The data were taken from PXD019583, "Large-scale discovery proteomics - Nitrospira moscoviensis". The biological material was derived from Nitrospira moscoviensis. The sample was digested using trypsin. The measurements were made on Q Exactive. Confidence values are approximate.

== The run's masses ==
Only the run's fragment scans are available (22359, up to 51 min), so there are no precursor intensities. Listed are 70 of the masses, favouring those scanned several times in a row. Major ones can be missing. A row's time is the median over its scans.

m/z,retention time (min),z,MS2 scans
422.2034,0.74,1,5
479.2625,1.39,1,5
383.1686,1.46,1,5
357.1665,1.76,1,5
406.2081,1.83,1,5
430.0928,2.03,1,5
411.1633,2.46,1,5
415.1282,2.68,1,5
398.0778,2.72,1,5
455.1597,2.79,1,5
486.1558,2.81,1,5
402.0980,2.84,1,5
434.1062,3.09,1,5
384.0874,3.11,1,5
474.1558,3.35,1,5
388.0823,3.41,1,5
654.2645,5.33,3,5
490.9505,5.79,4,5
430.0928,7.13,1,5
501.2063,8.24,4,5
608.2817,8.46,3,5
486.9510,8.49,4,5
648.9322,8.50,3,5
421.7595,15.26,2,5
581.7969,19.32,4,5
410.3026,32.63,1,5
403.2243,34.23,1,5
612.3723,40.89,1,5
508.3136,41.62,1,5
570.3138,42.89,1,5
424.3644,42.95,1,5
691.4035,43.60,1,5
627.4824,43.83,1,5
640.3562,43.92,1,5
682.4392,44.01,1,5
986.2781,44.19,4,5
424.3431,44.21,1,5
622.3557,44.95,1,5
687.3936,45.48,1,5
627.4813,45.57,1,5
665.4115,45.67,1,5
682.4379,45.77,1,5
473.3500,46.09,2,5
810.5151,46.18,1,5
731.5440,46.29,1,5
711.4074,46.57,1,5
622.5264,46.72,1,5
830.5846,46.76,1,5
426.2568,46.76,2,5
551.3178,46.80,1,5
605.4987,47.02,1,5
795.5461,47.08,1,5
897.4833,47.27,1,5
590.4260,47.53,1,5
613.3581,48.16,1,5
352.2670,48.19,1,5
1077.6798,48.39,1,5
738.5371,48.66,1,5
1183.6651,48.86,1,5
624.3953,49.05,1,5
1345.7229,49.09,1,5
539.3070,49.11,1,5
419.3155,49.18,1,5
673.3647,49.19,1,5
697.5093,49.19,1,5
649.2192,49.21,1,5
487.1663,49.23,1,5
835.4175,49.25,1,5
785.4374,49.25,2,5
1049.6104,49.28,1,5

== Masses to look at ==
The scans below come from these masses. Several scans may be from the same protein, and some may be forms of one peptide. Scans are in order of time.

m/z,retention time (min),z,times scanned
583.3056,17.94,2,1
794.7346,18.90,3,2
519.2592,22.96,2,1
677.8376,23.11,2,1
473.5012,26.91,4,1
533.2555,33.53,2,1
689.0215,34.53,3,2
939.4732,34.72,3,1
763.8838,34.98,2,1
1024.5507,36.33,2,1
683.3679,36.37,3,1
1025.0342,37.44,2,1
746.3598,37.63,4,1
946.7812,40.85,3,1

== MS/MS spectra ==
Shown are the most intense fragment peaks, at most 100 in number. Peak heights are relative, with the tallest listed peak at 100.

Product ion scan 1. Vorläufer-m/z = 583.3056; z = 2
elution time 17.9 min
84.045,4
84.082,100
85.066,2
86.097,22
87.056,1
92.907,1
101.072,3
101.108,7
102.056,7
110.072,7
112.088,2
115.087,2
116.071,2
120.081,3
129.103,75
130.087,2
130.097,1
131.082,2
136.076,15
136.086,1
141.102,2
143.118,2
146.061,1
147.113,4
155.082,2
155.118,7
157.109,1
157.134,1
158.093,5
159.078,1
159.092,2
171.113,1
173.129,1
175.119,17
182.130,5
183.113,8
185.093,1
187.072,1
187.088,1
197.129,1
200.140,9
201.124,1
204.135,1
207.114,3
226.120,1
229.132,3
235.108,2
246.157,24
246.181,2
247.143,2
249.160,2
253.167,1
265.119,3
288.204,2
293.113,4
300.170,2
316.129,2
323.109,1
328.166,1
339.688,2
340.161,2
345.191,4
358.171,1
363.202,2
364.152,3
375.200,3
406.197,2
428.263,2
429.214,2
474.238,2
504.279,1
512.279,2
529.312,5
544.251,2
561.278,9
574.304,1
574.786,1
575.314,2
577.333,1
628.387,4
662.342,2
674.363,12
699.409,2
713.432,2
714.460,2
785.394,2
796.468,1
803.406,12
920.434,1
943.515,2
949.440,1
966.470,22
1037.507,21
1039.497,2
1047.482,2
Peak assignments:
- 84.082: imm K-17
- 246.157: y2
- 86.097: imm L/I
- 966.470: y7
- 1037.507: y8
- 175.119: y1
- 136.076: imm Y
- 674.363: y5
- 803.406: y6
- 561.278: y4
- 200.140: b2
- 183.113: b2-17
- 102.056: imm E
- 101.108: a1
- 182.130: b2-18
- 158.093: y1-17
- 84.045: imm E-18
- 293.113: internal YE
- 345.191: b3-18
- 229.132: y2-17
- 364.152: internal AYE
- 375.200: y3
- 265.119: internal YE-28
- 207.114: internal AY-28
- 112.088: imm R-17
- 235.108: internal AY
- 159.092: imm W
- 300.170: internal LW
- 406.197: internal YEL
- 363.202: b3
- 474.238: b4-18
- 429.214: internal ELW
- 316.129: internal WE
- 544.251: y4-17
- 785.394: y6-18
- 574.304: parent-18^2
- 157.109: y1-18
- 358.171: y3-17
- 949.440: y7-17
- 574.786: parent-17^2
Best match: KAYELWEAR (near certain, 99%)

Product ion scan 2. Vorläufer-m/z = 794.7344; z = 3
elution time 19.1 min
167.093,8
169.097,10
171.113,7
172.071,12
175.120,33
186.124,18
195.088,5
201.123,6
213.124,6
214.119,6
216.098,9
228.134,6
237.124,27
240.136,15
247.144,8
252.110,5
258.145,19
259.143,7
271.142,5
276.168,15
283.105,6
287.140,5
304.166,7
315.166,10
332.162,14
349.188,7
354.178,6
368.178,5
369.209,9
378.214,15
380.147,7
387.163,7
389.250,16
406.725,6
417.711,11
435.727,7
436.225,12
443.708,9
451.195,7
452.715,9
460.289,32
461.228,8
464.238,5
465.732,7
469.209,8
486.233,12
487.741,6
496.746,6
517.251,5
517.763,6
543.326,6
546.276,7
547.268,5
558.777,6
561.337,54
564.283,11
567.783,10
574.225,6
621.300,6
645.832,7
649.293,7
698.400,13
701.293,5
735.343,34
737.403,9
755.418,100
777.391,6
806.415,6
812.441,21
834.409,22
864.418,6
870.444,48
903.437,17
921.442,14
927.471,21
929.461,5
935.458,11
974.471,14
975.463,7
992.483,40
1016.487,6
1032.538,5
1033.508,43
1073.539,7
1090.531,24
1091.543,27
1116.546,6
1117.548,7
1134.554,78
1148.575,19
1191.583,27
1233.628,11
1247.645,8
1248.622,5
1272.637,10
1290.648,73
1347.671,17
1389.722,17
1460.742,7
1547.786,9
Peak assignments: nothing assigned
Best match: none found

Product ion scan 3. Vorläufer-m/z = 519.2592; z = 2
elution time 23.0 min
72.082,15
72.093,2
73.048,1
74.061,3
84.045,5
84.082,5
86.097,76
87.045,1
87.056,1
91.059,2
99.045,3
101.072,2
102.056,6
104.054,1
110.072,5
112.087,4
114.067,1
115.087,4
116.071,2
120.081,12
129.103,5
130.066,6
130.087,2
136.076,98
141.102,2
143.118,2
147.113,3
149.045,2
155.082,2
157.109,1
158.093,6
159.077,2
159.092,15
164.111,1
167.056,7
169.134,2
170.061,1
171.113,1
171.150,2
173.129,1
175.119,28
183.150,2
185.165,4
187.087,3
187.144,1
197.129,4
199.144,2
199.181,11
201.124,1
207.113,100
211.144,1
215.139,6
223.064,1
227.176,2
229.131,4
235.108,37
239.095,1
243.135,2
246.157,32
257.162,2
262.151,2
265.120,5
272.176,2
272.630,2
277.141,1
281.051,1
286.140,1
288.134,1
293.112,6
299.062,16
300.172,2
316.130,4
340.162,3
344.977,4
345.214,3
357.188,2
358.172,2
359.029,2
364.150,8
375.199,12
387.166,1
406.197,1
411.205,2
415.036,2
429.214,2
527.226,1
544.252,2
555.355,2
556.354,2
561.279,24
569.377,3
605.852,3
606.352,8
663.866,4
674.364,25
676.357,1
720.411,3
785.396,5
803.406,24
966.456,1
Against scan 1, this peptide measures about 128.09 Da lighter. Shared peaks include that scan's y1, y2, y3, y4, y5 and y6. Shifted by that mass: that scan's b3 to 235.108 (b2 here).
Peak assignments:
- 207.113: a2
- 136.076: imm Y
- 86.097: imm L/I
- 235.108: b2
- 246.157: y2
- 175.119: y1
- 674.364: y5
- 803.406: y6
- 561.279: y4
- 159.092: imm W
- 375.199: y3
- 364.150: b3
- 102.056: imm E
- 293.112: internal YE
- 158.093: y1-17
- 215.139: internal EL-28
- 265.120: internal YE-28
- 785.396: y6-18
- 84.045: imm E-18
- 229.131: y2-17
- 112.087: imm R-17
- 316.130: internal WE
- 544.252: y4-17
- 272.630: y4-17^2
- 429.214: internal ELW
- 300.172: internal LW
- 243.135: internal EL
- 358.172: y3-17
- 411.205: internal ELW-18
- 357.188: y3-18
- 272.176: internal LW-28
- 157.109: y1-18
- 387.166: internal WEA
- 406.197: internal YEL
- 288.134: internal WE-28
Best match: AYELWEAR (near certain, 99%)

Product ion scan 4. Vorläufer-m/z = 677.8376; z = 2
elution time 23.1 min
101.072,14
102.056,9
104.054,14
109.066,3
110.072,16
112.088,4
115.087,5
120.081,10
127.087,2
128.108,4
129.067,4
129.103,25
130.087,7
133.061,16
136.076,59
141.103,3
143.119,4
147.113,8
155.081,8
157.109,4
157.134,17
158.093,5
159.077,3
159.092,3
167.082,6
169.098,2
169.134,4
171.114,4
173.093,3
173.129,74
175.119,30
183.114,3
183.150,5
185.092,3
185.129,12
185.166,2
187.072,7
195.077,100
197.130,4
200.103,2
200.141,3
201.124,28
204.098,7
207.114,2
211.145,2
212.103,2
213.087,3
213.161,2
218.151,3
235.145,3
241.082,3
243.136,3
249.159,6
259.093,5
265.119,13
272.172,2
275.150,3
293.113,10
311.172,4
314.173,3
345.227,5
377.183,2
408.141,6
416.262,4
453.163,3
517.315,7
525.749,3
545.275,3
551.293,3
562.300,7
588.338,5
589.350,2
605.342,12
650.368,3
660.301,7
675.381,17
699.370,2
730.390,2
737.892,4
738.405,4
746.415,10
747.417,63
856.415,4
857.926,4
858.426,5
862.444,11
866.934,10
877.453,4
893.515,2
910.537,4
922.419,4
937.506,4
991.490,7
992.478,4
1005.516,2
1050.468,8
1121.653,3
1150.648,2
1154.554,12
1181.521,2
Peak assignments:
- 173.129: a2
- 747.417: y6
- 136.076: imm Y
- 175.119: y1
- 201.124: b2
- 1154.554: y9
- 862.444: y7
- 102.056: imm E
- 991.490: y8
- 408.141: internal YED
- 158.093: y1-17
- 311.172: internal PVN
- 157.109: y1-18
- 112.088: imm R-17
- 551.293: y4
- 650.368: y5
- 183.114: b2-18
- 377.183: internal VNY
- 730.390: y6-17
Best match: TVYEDPVNYVR (near certain, 99%)

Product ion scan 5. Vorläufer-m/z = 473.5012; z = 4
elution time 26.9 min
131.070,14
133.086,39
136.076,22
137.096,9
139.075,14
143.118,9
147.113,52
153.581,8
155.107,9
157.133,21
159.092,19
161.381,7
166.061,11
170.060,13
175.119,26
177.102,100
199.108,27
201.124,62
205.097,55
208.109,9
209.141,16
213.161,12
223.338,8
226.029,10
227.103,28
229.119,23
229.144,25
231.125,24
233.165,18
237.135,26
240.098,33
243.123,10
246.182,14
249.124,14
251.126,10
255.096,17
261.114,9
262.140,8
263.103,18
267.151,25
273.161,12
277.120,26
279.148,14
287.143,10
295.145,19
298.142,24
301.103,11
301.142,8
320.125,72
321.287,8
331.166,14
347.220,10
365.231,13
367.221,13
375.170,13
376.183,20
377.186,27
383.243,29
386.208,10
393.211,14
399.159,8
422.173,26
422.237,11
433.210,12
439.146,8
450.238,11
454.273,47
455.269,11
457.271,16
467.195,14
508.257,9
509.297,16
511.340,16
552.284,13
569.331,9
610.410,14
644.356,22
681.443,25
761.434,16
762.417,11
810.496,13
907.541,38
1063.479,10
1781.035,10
Peak assignments:
- 177.102: a2
- 320.125: b3
- 205.097: b2
- 147.113: y1
- 454.273: y8^2
- 907.541: y8
- 383.243: y3
- 681.443: y6
- 298.142: internal PEA
- 509.297: y9-18^2
- 511.340: y4
- 610.410: y5
- 246.182: y2
- 365.231: y3-18
- 810.496: y7
- 433.210: b4
- 1063.479: b9-18
Best match: GFDLFFEQPEAVKHVK (near certain, 99%)

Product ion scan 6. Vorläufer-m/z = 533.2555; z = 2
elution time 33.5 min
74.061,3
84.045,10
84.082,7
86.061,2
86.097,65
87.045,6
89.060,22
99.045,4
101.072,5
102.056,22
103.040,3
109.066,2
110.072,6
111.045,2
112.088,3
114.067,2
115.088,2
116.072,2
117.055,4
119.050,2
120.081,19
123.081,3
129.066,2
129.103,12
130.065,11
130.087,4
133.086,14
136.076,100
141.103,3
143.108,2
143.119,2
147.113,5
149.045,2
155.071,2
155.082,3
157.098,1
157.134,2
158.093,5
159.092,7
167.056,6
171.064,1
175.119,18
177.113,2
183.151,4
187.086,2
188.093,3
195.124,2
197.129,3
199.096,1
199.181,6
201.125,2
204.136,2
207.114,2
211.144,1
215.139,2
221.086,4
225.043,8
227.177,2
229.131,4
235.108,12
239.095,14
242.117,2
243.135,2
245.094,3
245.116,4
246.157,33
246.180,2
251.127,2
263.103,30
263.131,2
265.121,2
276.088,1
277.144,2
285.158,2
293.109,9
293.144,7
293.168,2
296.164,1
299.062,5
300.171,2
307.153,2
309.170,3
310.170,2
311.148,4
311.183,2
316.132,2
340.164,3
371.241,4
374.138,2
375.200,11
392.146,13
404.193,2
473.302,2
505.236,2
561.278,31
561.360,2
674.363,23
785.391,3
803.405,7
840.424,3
Relative to scan 3, this peptide measures about 27.99 Da heavier. Recurring here: that scan's y1, y2, y3, y4, y5 and y6. Moved by the same mass: scan 3's b2 to 263.103, b3 to 392.146.
Peak assignments:
- 136.076: imm Y
- 86.097: imm L/I
- 246.157: y2
- 561.278: y4
- 263.103: b2
- 674.363: y5
- 102.056: imm E
- 175.119: y1
- 392.146: b3
- 235.108: a2
- 375.200: y3
- 84.045: imm E-18
- 159.092: imm W
- 803.405: y6
- 158.093: y1-17
- 229.131: y2-17
- 785.391: y6-18
- 112.088: imm R-17
- 245.094: b2-18
- 300.171: internal LW
- 374.138: b3-18
- 243.135: internal EL
- 215.139: internal EL-28
- 316.132: internal WE
Best match: (fo)-AYELWEAR (likely, 80%)

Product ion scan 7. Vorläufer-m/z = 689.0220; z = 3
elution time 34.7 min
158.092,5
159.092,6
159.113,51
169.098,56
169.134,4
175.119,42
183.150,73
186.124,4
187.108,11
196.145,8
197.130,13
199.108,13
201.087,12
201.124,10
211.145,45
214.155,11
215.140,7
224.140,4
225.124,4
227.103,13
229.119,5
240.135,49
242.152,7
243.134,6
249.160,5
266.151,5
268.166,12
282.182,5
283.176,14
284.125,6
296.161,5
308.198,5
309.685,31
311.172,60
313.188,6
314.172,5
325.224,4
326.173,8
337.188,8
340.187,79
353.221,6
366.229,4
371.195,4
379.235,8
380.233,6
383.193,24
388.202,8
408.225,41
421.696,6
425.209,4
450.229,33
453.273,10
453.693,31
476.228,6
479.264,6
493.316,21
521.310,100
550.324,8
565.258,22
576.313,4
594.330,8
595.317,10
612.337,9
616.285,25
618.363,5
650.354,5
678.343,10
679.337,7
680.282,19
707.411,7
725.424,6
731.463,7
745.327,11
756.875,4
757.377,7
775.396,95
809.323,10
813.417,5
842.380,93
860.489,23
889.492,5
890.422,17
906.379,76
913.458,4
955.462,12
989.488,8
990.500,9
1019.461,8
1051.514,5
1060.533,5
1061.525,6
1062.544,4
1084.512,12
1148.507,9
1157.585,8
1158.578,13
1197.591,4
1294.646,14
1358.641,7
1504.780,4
Peak assignments:
- 521.310: internal PAAAPI
- 842.380: y7-64
- 340.187: internal PIE
- 906.379: y7
- 311.172: internal PAAA
- 169.098: b2-18
- 159.113: a2
- 240.135: internal PAA
- 175.119: y1
- 408.225: b5-18
- 453.693: y7^2
- 616.285: y5-64
- 680.282: y5
- 1294.646: y11-64
- 1084.512: y9-64
- 268.166: internal VPA
- 955.462: y8-64
- 745.327: y6-64
- 187.108: b2
- 453.273: internal IPIE
- 809.323: y6
- 1148.507: y9
- 550.324: internal PIPIE
- 337.188: b4-18
- 1019.461: y8
- 379.235: internal APIP
- 594.330: b7
- 707.411: b8
- 1358.641: y11
- 421.696: y7-64^2
- 159.092: imm W
- 353.221: internal AAPI
- 476.228: y3
- 479.264: b6-18
- 284.125: internal PEG
- 158.092: y1-17
- 282.182: internal API
- 308.198: internal PIP
- 266.151: b3-18
- 576.313: b7-18
- 1504.780: y13-64
- 1197.591: y10-64
Best match: SVPAAAPIPIELPEGM(ox)WDR (near certain, 99%)

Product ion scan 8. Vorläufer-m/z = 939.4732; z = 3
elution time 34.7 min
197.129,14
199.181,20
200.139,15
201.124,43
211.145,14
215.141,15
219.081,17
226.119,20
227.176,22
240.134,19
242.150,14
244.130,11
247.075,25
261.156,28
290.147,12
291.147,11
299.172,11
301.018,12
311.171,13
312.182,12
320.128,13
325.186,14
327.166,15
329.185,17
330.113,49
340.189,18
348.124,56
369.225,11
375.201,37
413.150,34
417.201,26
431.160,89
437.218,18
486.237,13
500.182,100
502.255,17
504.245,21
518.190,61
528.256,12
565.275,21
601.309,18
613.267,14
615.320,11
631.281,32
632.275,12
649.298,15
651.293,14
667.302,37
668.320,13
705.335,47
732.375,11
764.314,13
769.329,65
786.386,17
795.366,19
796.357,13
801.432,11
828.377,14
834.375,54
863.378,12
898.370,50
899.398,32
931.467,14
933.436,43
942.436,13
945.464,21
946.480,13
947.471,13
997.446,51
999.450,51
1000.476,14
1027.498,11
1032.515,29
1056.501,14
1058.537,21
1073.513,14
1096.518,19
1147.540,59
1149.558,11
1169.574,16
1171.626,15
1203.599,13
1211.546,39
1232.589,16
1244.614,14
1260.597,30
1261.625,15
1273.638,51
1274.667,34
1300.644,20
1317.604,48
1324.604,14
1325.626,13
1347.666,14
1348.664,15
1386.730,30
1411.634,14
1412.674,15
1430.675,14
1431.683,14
Peak assignments:
- 999.450: y8
- 1273.638: b12
- 1317.604: y12
- 201.124: b2
- 667.302: y5
- 375.201: y3
- 1386.730: b13
- 261.156: y2
- 504.245: y4
- 795.366: y6
- 329.185: b3
- 1412.674: y13-18
- 649.298: y5-18
- 1431.683: y13 13C
- 1430.675: y13
- 1244.614: y23^2
- 311.171: b3-18
- 486.237: y4-18
- 942.436: y7
- 244.130: y2-17
- 299.172: internal LQG
Best match: SLQGSSVTDRLEIIGGGFGFQYENNK (very likely, 90%)

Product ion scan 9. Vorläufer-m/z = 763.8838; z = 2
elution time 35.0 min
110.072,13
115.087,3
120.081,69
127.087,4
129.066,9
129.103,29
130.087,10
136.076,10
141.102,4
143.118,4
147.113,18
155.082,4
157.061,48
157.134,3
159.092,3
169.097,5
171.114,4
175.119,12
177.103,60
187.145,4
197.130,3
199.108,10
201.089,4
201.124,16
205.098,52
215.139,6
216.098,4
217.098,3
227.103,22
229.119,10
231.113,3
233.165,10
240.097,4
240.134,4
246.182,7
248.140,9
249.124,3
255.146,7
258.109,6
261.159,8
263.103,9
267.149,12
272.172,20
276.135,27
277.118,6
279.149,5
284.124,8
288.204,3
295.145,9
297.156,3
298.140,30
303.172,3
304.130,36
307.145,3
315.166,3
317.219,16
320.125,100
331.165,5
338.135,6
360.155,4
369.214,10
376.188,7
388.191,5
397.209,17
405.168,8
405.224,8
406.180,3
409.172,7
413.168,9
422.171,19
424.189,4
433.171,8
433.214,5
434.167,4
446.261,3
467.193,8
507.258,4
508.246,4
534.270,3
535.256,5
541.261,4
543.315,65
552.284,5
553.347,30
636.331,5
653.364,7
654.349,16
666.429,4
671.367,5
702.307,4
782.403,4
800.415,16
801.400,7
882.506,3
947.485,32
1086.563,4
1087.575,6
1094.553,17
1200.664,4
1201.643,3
Compared with scan 5, the neutral mass is about 364.22 Da lighter. Shared peaks include that scan's b2, b3, y1 and y2. Moved by the same mass: that scan's y6 to 317.219 (y3 here), y8 to 543.315 (y5 here).
Peak assignments:
- 320.125: b3
- 120.081: imm F
- 543.315: y5
- 177.103: a2
- 205.098: b2
- 947.485: y8
- 298.140: internal PEA
- 129.103: y1-18
- 227.103: internal PE
- 147.113: y1
- 397.209: internal PEAV
- 1094.553: y9
- 654.349: y6-17
- 201.124: internal DL-28
- 800.415: y7
- 317.219: y3
- 267.149: internal FF-28
- 199.108: internal PE-28
- 229.119: internal DL
- 130.087: y1-17
- 233.165: internal LF-28
- 263.103: internal FD
- 295.145: internal FF
- 261.159: internal LF
- 376.188: internal FDL
- 246.182: y2
- 653.364: y6-18
- 277.118: internal FE
- 258.109: internal EQ
- 671.367: y6
- 782.403: y7-18
- 201.089: internal EA
- 424.189: internal FFE
- 143.118: internal AV-28
- 240.097: internal EQ-18
- 171.114: internal AV
- 446.261: y4
- 249.124: internal FE-28
- 406.180: internal FFE-18
Best match: GFDLFFEQPEAVK (near certain, 99%)

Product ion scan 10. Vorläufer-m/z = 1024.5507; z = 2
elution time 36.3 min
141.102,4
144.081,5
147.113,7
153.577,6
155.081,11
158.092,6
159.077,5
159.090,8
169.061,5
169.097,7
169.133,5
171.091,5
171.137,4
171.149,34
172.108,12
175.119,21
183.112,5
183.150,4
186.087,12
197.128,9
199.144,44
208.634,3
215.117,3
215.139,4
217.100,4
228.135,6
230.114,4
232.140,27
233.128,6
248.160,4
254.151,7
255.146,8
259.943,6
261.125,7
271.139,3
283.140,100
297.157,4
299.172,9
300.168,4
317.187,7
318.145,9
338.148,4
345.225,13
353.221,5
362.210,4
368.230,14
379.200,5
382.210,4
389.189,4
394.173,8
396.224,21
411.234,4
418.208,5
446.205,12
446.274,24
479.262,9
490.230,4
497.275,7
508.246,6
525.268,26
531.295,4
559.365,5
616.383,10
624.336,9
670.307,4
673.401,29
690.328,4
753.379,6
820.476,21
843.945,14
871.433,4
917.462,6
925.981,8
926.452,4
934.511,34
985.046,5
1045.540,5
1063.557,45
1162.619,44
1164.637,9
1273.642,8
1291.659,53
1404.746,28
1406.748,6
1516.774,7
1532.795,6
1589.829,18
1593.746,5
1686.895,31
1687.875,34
Peak assignments:
- 283.140: internal PGQ
- 1291.659: y12
- 1063.557: y10
- 1162.619: y11
- 199.144: b2
- 171.149: a2
- 934.511: y9
- 1686.895: y16
- 673.401: y7
- 1404.746: y13
- 232.140: y2
- 525.268: internal PGQLE
- 446.274: y4
- 175.119: y1
- 820.476: y8
- 396.224: internal PGQL
- 1589.829: y15
- 843.945: y16^2
- 345.225: y3
- 446.205: internal YPGQ
- 186.087: internal GQ
- 155.081: internal PG
- 616.383: y6
- 624.336: internal PGQLEV
- 318.145: internal YPG
- 299.172: internal GQL
- 197.128: internal IT-18
- 1273.642: y12-18
- 261.125: internal YP
- 1532.795: y14
- 233.128: internal YP-28
- 158.092: y1-17
- 228.135: internal GGI
- 559.365: y5
- 1045.540: y10-18
- 362.210: b3
- 490.230: internal VENF
- 215.139: internal IT
- 215.117: y2-17
Best match: VVYPGQLEVENFGGITLGR (near certain, 99%)

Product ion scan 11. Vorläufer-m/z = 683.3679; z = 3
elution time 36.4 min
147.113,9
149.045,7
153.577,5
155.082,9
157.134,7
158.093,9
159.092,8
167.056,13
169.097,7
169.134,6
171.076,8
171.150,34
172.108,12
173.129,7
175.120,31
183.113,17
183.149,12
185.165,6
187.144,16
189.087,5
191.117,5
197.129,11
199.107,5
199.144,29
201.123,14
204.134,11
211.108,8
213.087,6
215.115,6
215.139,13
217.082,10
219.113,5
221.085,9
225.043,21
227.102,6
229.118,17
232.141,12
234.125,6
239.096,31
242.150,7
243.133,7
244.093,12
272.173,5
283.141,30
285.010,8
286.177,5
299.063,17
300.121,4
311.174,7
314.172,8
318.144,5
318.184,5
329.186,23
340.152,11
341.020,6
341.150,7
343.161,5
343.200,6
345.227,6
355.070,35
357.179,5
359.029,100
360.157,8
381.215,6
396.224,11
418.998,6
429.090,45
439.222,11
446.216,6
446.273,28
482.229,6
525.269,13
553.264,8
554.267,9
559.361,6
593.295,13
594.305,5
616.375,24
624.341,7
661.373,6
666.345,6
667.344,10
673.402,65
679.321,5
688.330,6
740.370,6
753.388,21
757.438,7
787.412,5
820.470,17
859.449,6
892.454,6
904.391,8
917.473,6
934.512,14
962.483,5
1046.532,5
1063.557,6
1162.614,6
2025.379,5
The same neutral mass as scan 10, at another charge and at about the same time. Shared peaks include that scan's y4, y5, y6, y7, y8, y9, y10 and y11.
Peak assignments:
- 673.402: y7
- 171.150: a2
- 175.120: y1
- 283.141: internal PGQ
- 199.144: b2
- 446.273: y4
- 616.375: y6
- 820.470: y8
- 934.512: y9
- 525.269: internal PGQLE
- 232.141: y2
- 396.224: internal PGQL
- 158.093: y1-17
- 624.341: internal PGQLEV
- 757.438: b7
- 215.115: y2-17
- 345.227: y3
- 1063.557: y10
- 1162.614: y11
- 559.361: y5
- 917.473: y9-17
- 343.161: internal VEN
- 1046.532: y10-17
- 318.144: internal YPG
Best match: VVYPGQLEVENFGGITLGR (near certain, 99%)

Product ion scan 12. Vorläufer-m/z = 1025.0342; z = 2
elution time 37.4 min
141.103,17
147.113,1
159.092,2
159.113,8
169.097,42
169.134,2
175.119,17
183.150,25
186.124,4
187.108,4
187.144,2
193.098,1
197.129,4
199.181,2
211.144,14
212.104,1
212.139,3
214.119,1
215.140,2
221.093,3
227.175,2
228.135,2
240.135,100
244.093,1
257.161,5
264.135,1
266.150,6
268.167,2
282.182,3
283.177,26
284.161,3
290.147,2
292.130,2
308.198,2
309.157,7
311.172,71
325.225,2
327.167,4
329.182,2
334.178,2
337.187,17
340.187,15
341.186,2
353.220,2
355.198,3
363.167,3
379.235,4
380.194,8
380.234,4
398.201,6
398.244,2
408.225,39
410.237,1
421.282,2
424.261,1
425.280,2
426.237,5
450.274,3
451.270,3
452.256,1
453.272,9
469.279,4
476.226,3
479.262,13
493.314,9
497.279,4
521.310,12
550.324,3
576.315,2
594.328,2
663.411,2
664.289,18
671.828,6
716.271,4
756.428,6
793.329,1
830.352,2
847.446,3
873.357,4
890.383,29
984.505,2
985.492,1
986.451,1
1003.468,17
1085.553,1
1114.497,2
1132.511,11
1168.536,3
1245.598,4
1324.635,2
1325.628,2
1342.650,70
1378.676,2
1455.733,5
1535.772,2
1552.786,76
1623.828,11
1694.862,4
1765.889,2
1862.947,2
Against scan 7, this peptide measures about 15.99 Da lighter. Recurring here: scan 7's b2, b7, y1 and y3. Moved by the same mass: scan 7's y5 to 664.289, y6 to 793.329, y7 to 890.383, y8 to 1003.468, y9 to 1132.511.
Peak assignments:
- 240.135: internal PAA
- 1552.786: y13
- 311.172: internal PAAA
- 1342.650: y11
- 169.097: b2-18
- 408.225: b5-18
- 890.383: y7
- 183.150: internal PI-28
- 664.289: y5
- 175.119: y1
- 1003.468: y8
- 337.187: b4-18
- 340.187: internal PIE
- 211.144: internal PI
- 479.262: b6-18
- 521.310: internal PAAAPI
- 1132.511: y9
- 1623.828: y14
- 453.272: internal IPIE
- 159.113: a2
- 671.828: y11^2
- 266.150: b3-18
- 426.237: b5
- 1455.733: y12
- 1694.862: y15
- 187.108: b2
- 379.235: internal APIP
- 716.271: internal PEGMWD
- 873.357: y7-17
- 1245.598: y10
- 197.129: internal VP
- 355.198: b4
- 282.182: internal API
- 284.161: b3
- 476.226: y3
- 550.324: internal PIPIE
- 1325.628: y11-17
- 308.198: internal PIP
- 268.167: internal VPA
- 663.411: internal PIPIEL
- 353.220: internal AAPI
- 1535.772: y13-17
- 159.092: imm W
- 398.244: a5
- 1862.947: y17
- 1765.889: y16
- 594.328: b7
- 169.134: internal VP-28
- 576.315: b7-18
- 421.282: internal PIPI
- 290.147: y2
- 1114.497: y9-18
- 1324.635: y11-18
- 214.119: internal AAA
- 793.329: y6
- 986.451: y8-17
Best match: SVPAAAPIPIELPEGMWDR (near certain, 99%)

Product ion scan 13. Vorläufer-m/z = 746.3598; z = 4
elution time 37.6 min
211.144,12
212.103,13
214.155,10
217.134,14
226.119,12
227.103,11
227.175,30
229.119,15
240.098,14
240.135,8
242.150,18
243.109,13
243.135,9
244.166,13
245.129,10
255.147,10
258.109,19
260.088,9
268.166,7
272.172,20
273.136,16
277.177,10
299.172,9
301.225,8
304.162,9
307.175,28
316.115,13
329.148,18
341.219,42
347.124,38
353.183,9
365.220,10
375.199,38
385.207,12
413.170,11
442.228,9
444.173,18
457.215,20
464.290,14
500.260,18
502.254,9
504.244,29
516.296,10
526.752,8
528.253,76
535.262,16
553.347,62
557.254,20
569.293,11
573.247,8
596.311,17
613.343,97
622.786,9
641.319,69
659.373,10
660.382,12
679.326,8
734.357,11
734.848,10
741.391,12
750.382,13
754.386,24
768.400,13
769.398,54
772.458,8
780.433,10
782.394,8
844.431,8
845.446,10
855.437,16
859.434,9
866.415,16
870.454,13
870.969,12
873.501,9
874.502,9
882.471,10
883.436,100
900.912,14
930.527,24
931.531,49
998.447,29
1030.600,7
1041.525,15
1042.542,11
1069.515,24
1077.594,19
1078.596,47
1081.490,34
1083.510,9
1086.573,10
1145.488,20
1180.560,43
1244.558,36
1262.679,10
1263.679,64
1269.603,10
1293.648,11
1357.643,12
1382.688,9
Peak assignments:
- 883.436: b8
- 528.253: b5
- 769.398: b7
- 1180.560: y10-64
- 341.219: internal QIV
- 375.199: y3
- 1244.558: y10
- 1081.490: y9-64
- 504.244: y4
- 998.447: y8
- 1069.515: b9
- 754.386: y6
- 457.215: b4
- 1145.488: y9
- 329.148: internal AEQ
- 500.260: a5
- 444.173: internal DAEQ
- 866.415: b8-17
- 535.262: b9^2
- 1041.525: a9
- 900.912: y15^2
- 316.115: internal DAE
- 385.207: b7^2
- 1357.643: y11
- 1293.648: y11-64
- 734.357: y12-18^2
- 734.848: y12-17^2
- 304.162: y2
- 622.786: y10^2
- 442.228: b8^2
- 526.752: b9-17^2
- 679.326: y11^2
- 573.247: y9^2
Best match: RDGQALQNWLDAEQIVM(ox)DEIHEARE (near certain, 98%)

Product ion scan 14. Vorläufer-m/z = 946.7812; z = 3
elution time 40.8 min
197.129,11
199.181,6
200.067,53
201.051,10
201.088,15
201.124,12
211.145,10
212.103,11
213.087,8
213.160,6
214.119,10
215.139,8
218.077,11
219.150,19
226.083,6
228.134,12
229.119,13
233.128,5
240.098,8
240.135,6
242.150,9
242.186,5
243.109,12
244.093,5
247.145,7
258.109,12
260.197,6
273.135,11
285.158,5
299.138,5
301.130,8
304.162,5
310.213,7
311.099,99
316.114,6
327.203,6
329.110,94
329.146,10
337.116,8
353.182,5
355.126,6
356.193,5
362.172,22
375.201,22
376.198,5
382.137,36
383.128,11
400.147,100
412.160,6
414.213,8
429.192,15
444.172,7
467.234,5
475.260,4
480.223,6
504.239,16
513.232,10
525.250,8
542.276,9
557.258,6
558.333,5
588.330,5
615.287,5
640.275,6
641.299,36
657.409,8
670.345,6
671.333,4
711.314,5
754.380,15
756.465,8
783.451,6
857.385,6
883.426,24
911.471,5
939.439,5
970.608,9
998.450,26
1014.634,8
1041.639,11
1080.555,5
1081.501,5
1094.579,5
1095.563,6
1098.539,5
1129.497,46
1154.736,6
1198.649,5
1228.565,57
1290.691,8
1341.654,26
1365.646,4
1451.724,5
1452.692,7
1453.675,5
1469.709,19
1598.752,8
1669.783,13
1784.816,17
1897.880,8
Relative to scan 13, the neutral mass is about 144.09 Da lighter. Shared peaks include that scan's y2, y3, y4, y6 and y8.
Peak assignments:
- 400.147: b4
- 311.099: b3-18
- 329.110: b3
- 1228.565: y10
- 1129.497: y9
- 382.137: b4-18
- 641.299: b6
- 1341.654: y11
- 998.450: y8
- 883.426: y7
- 375.201: y3
- 1469.709: y12
- 1784.816: y15
- 504.239: y4
- 201.088: internal AE
- 754.380: y6
- 429.192: internal QNW
- 229.119: internal LD
- 1669.783: y14
- 243.109: internal QN
- 201.124: internal LD-28
- 258.109: internal EQ
- 273.135: internal NW-28
- 201.051: b2
- 329.146: internal AEQ
- 513.232: b5
- 542.276: internal LQNW
- 242.150: internal LQ
- 301.130: internal NW
- 1598.752: y13
- 414.213: internal NWL
- 1897.880: y16
- 240.098: internal EQ-18
- 1452.692: y12-17
- 444.172: internal DAEQ
- 213.160: internal IV
- 316.114: internal DAE
- 356.193: internal LQN
- 304.162: y2
- 671.333: y11^2
Best match: (fo)-DGQALQNWLDAEQIVMDEIHEARE (very likely, 85%)

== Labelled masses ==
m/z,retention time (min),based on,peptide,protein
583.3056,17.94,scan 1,KAYELWEAR,DUF2934 domain-containing protein (A0A0K2GGZ9)
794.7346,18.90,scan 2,unknown,-
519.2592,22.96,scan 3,AYELWEAR,DUF2934 domain-containing protein (A0A0K2GGZ9)
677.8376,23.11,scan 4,TVYEDPVNYVR,Lipoprotein (A0A0K2GAC5)
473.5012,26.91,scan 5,GFDLFFEQPEAVKHVK,Lipoprotein (A0A0K2GAC5)
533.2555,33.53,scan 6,(fo)-AYELWEAR (uncertain),"DUF2934 domain-containing protein (A0A0K2GGZ9), if the peptide is right"
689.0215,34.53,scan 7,SVPAAAPIPIELPEGM(ox)WDR,DUF2934 domain-containing protein (A0A0K2GGZ9)
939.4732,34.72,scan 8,SLQGSSVTDRLEIIGGGFGFQYENNK,Uncharacterized protein (A0A0K2GEN2)
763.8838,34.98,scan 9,GFDLFFEQPEAVK,Lipoprotein (A0A0K2GAC5)
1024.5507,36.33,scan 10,VVYPGQLEVENFGGITLGR,Uncharacterized protein (A0A0K2GEN2)
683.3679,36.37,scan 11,VVYPGQLEVENFGGITLGR,Uncharacterized protein (A0A0K2GEN2)
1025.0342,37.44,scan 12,SVPAAAPIPIELPEGMWDR,DUF2934 domain-containing protein (A0A0K2GGZ9)
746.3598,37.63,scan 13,RDGQALQNWLDAEQIVM(ox)DEIHEARE,DUF2934 domain-containing protein (A0A0K2GGZ9)
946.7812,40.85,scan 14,(fo)-DGQALQNWLDAEQIVMDEIHEARE,DUF2934 domain-containing protein (A0A0K2GGZ9)

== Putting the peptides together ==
- Scans 1, 3, 7, 12, 13 and 14: 5 peptides of DUF2934 domain-containing protein (NITMOv2_3827, A0A0K2GGZ9). These scans cover residues 13-31, 35-43 and 46-70 of its 70 residues. Scan 6 may belong here too.
- Scans 4, 5 and 9: 3 peptides of Lipoprotein (NITMOv2_1474, A0A0K2GAC5). These scans cover residues 32-42 and 184-199 of its 234 residues.
- Scans 8, 10 and 11: 2 peptides of Uncharacterized protein (NITMOv2_2998, A0A0K2GEN2). These scans cover residues 66-84 and 94-119 of its 306 residues.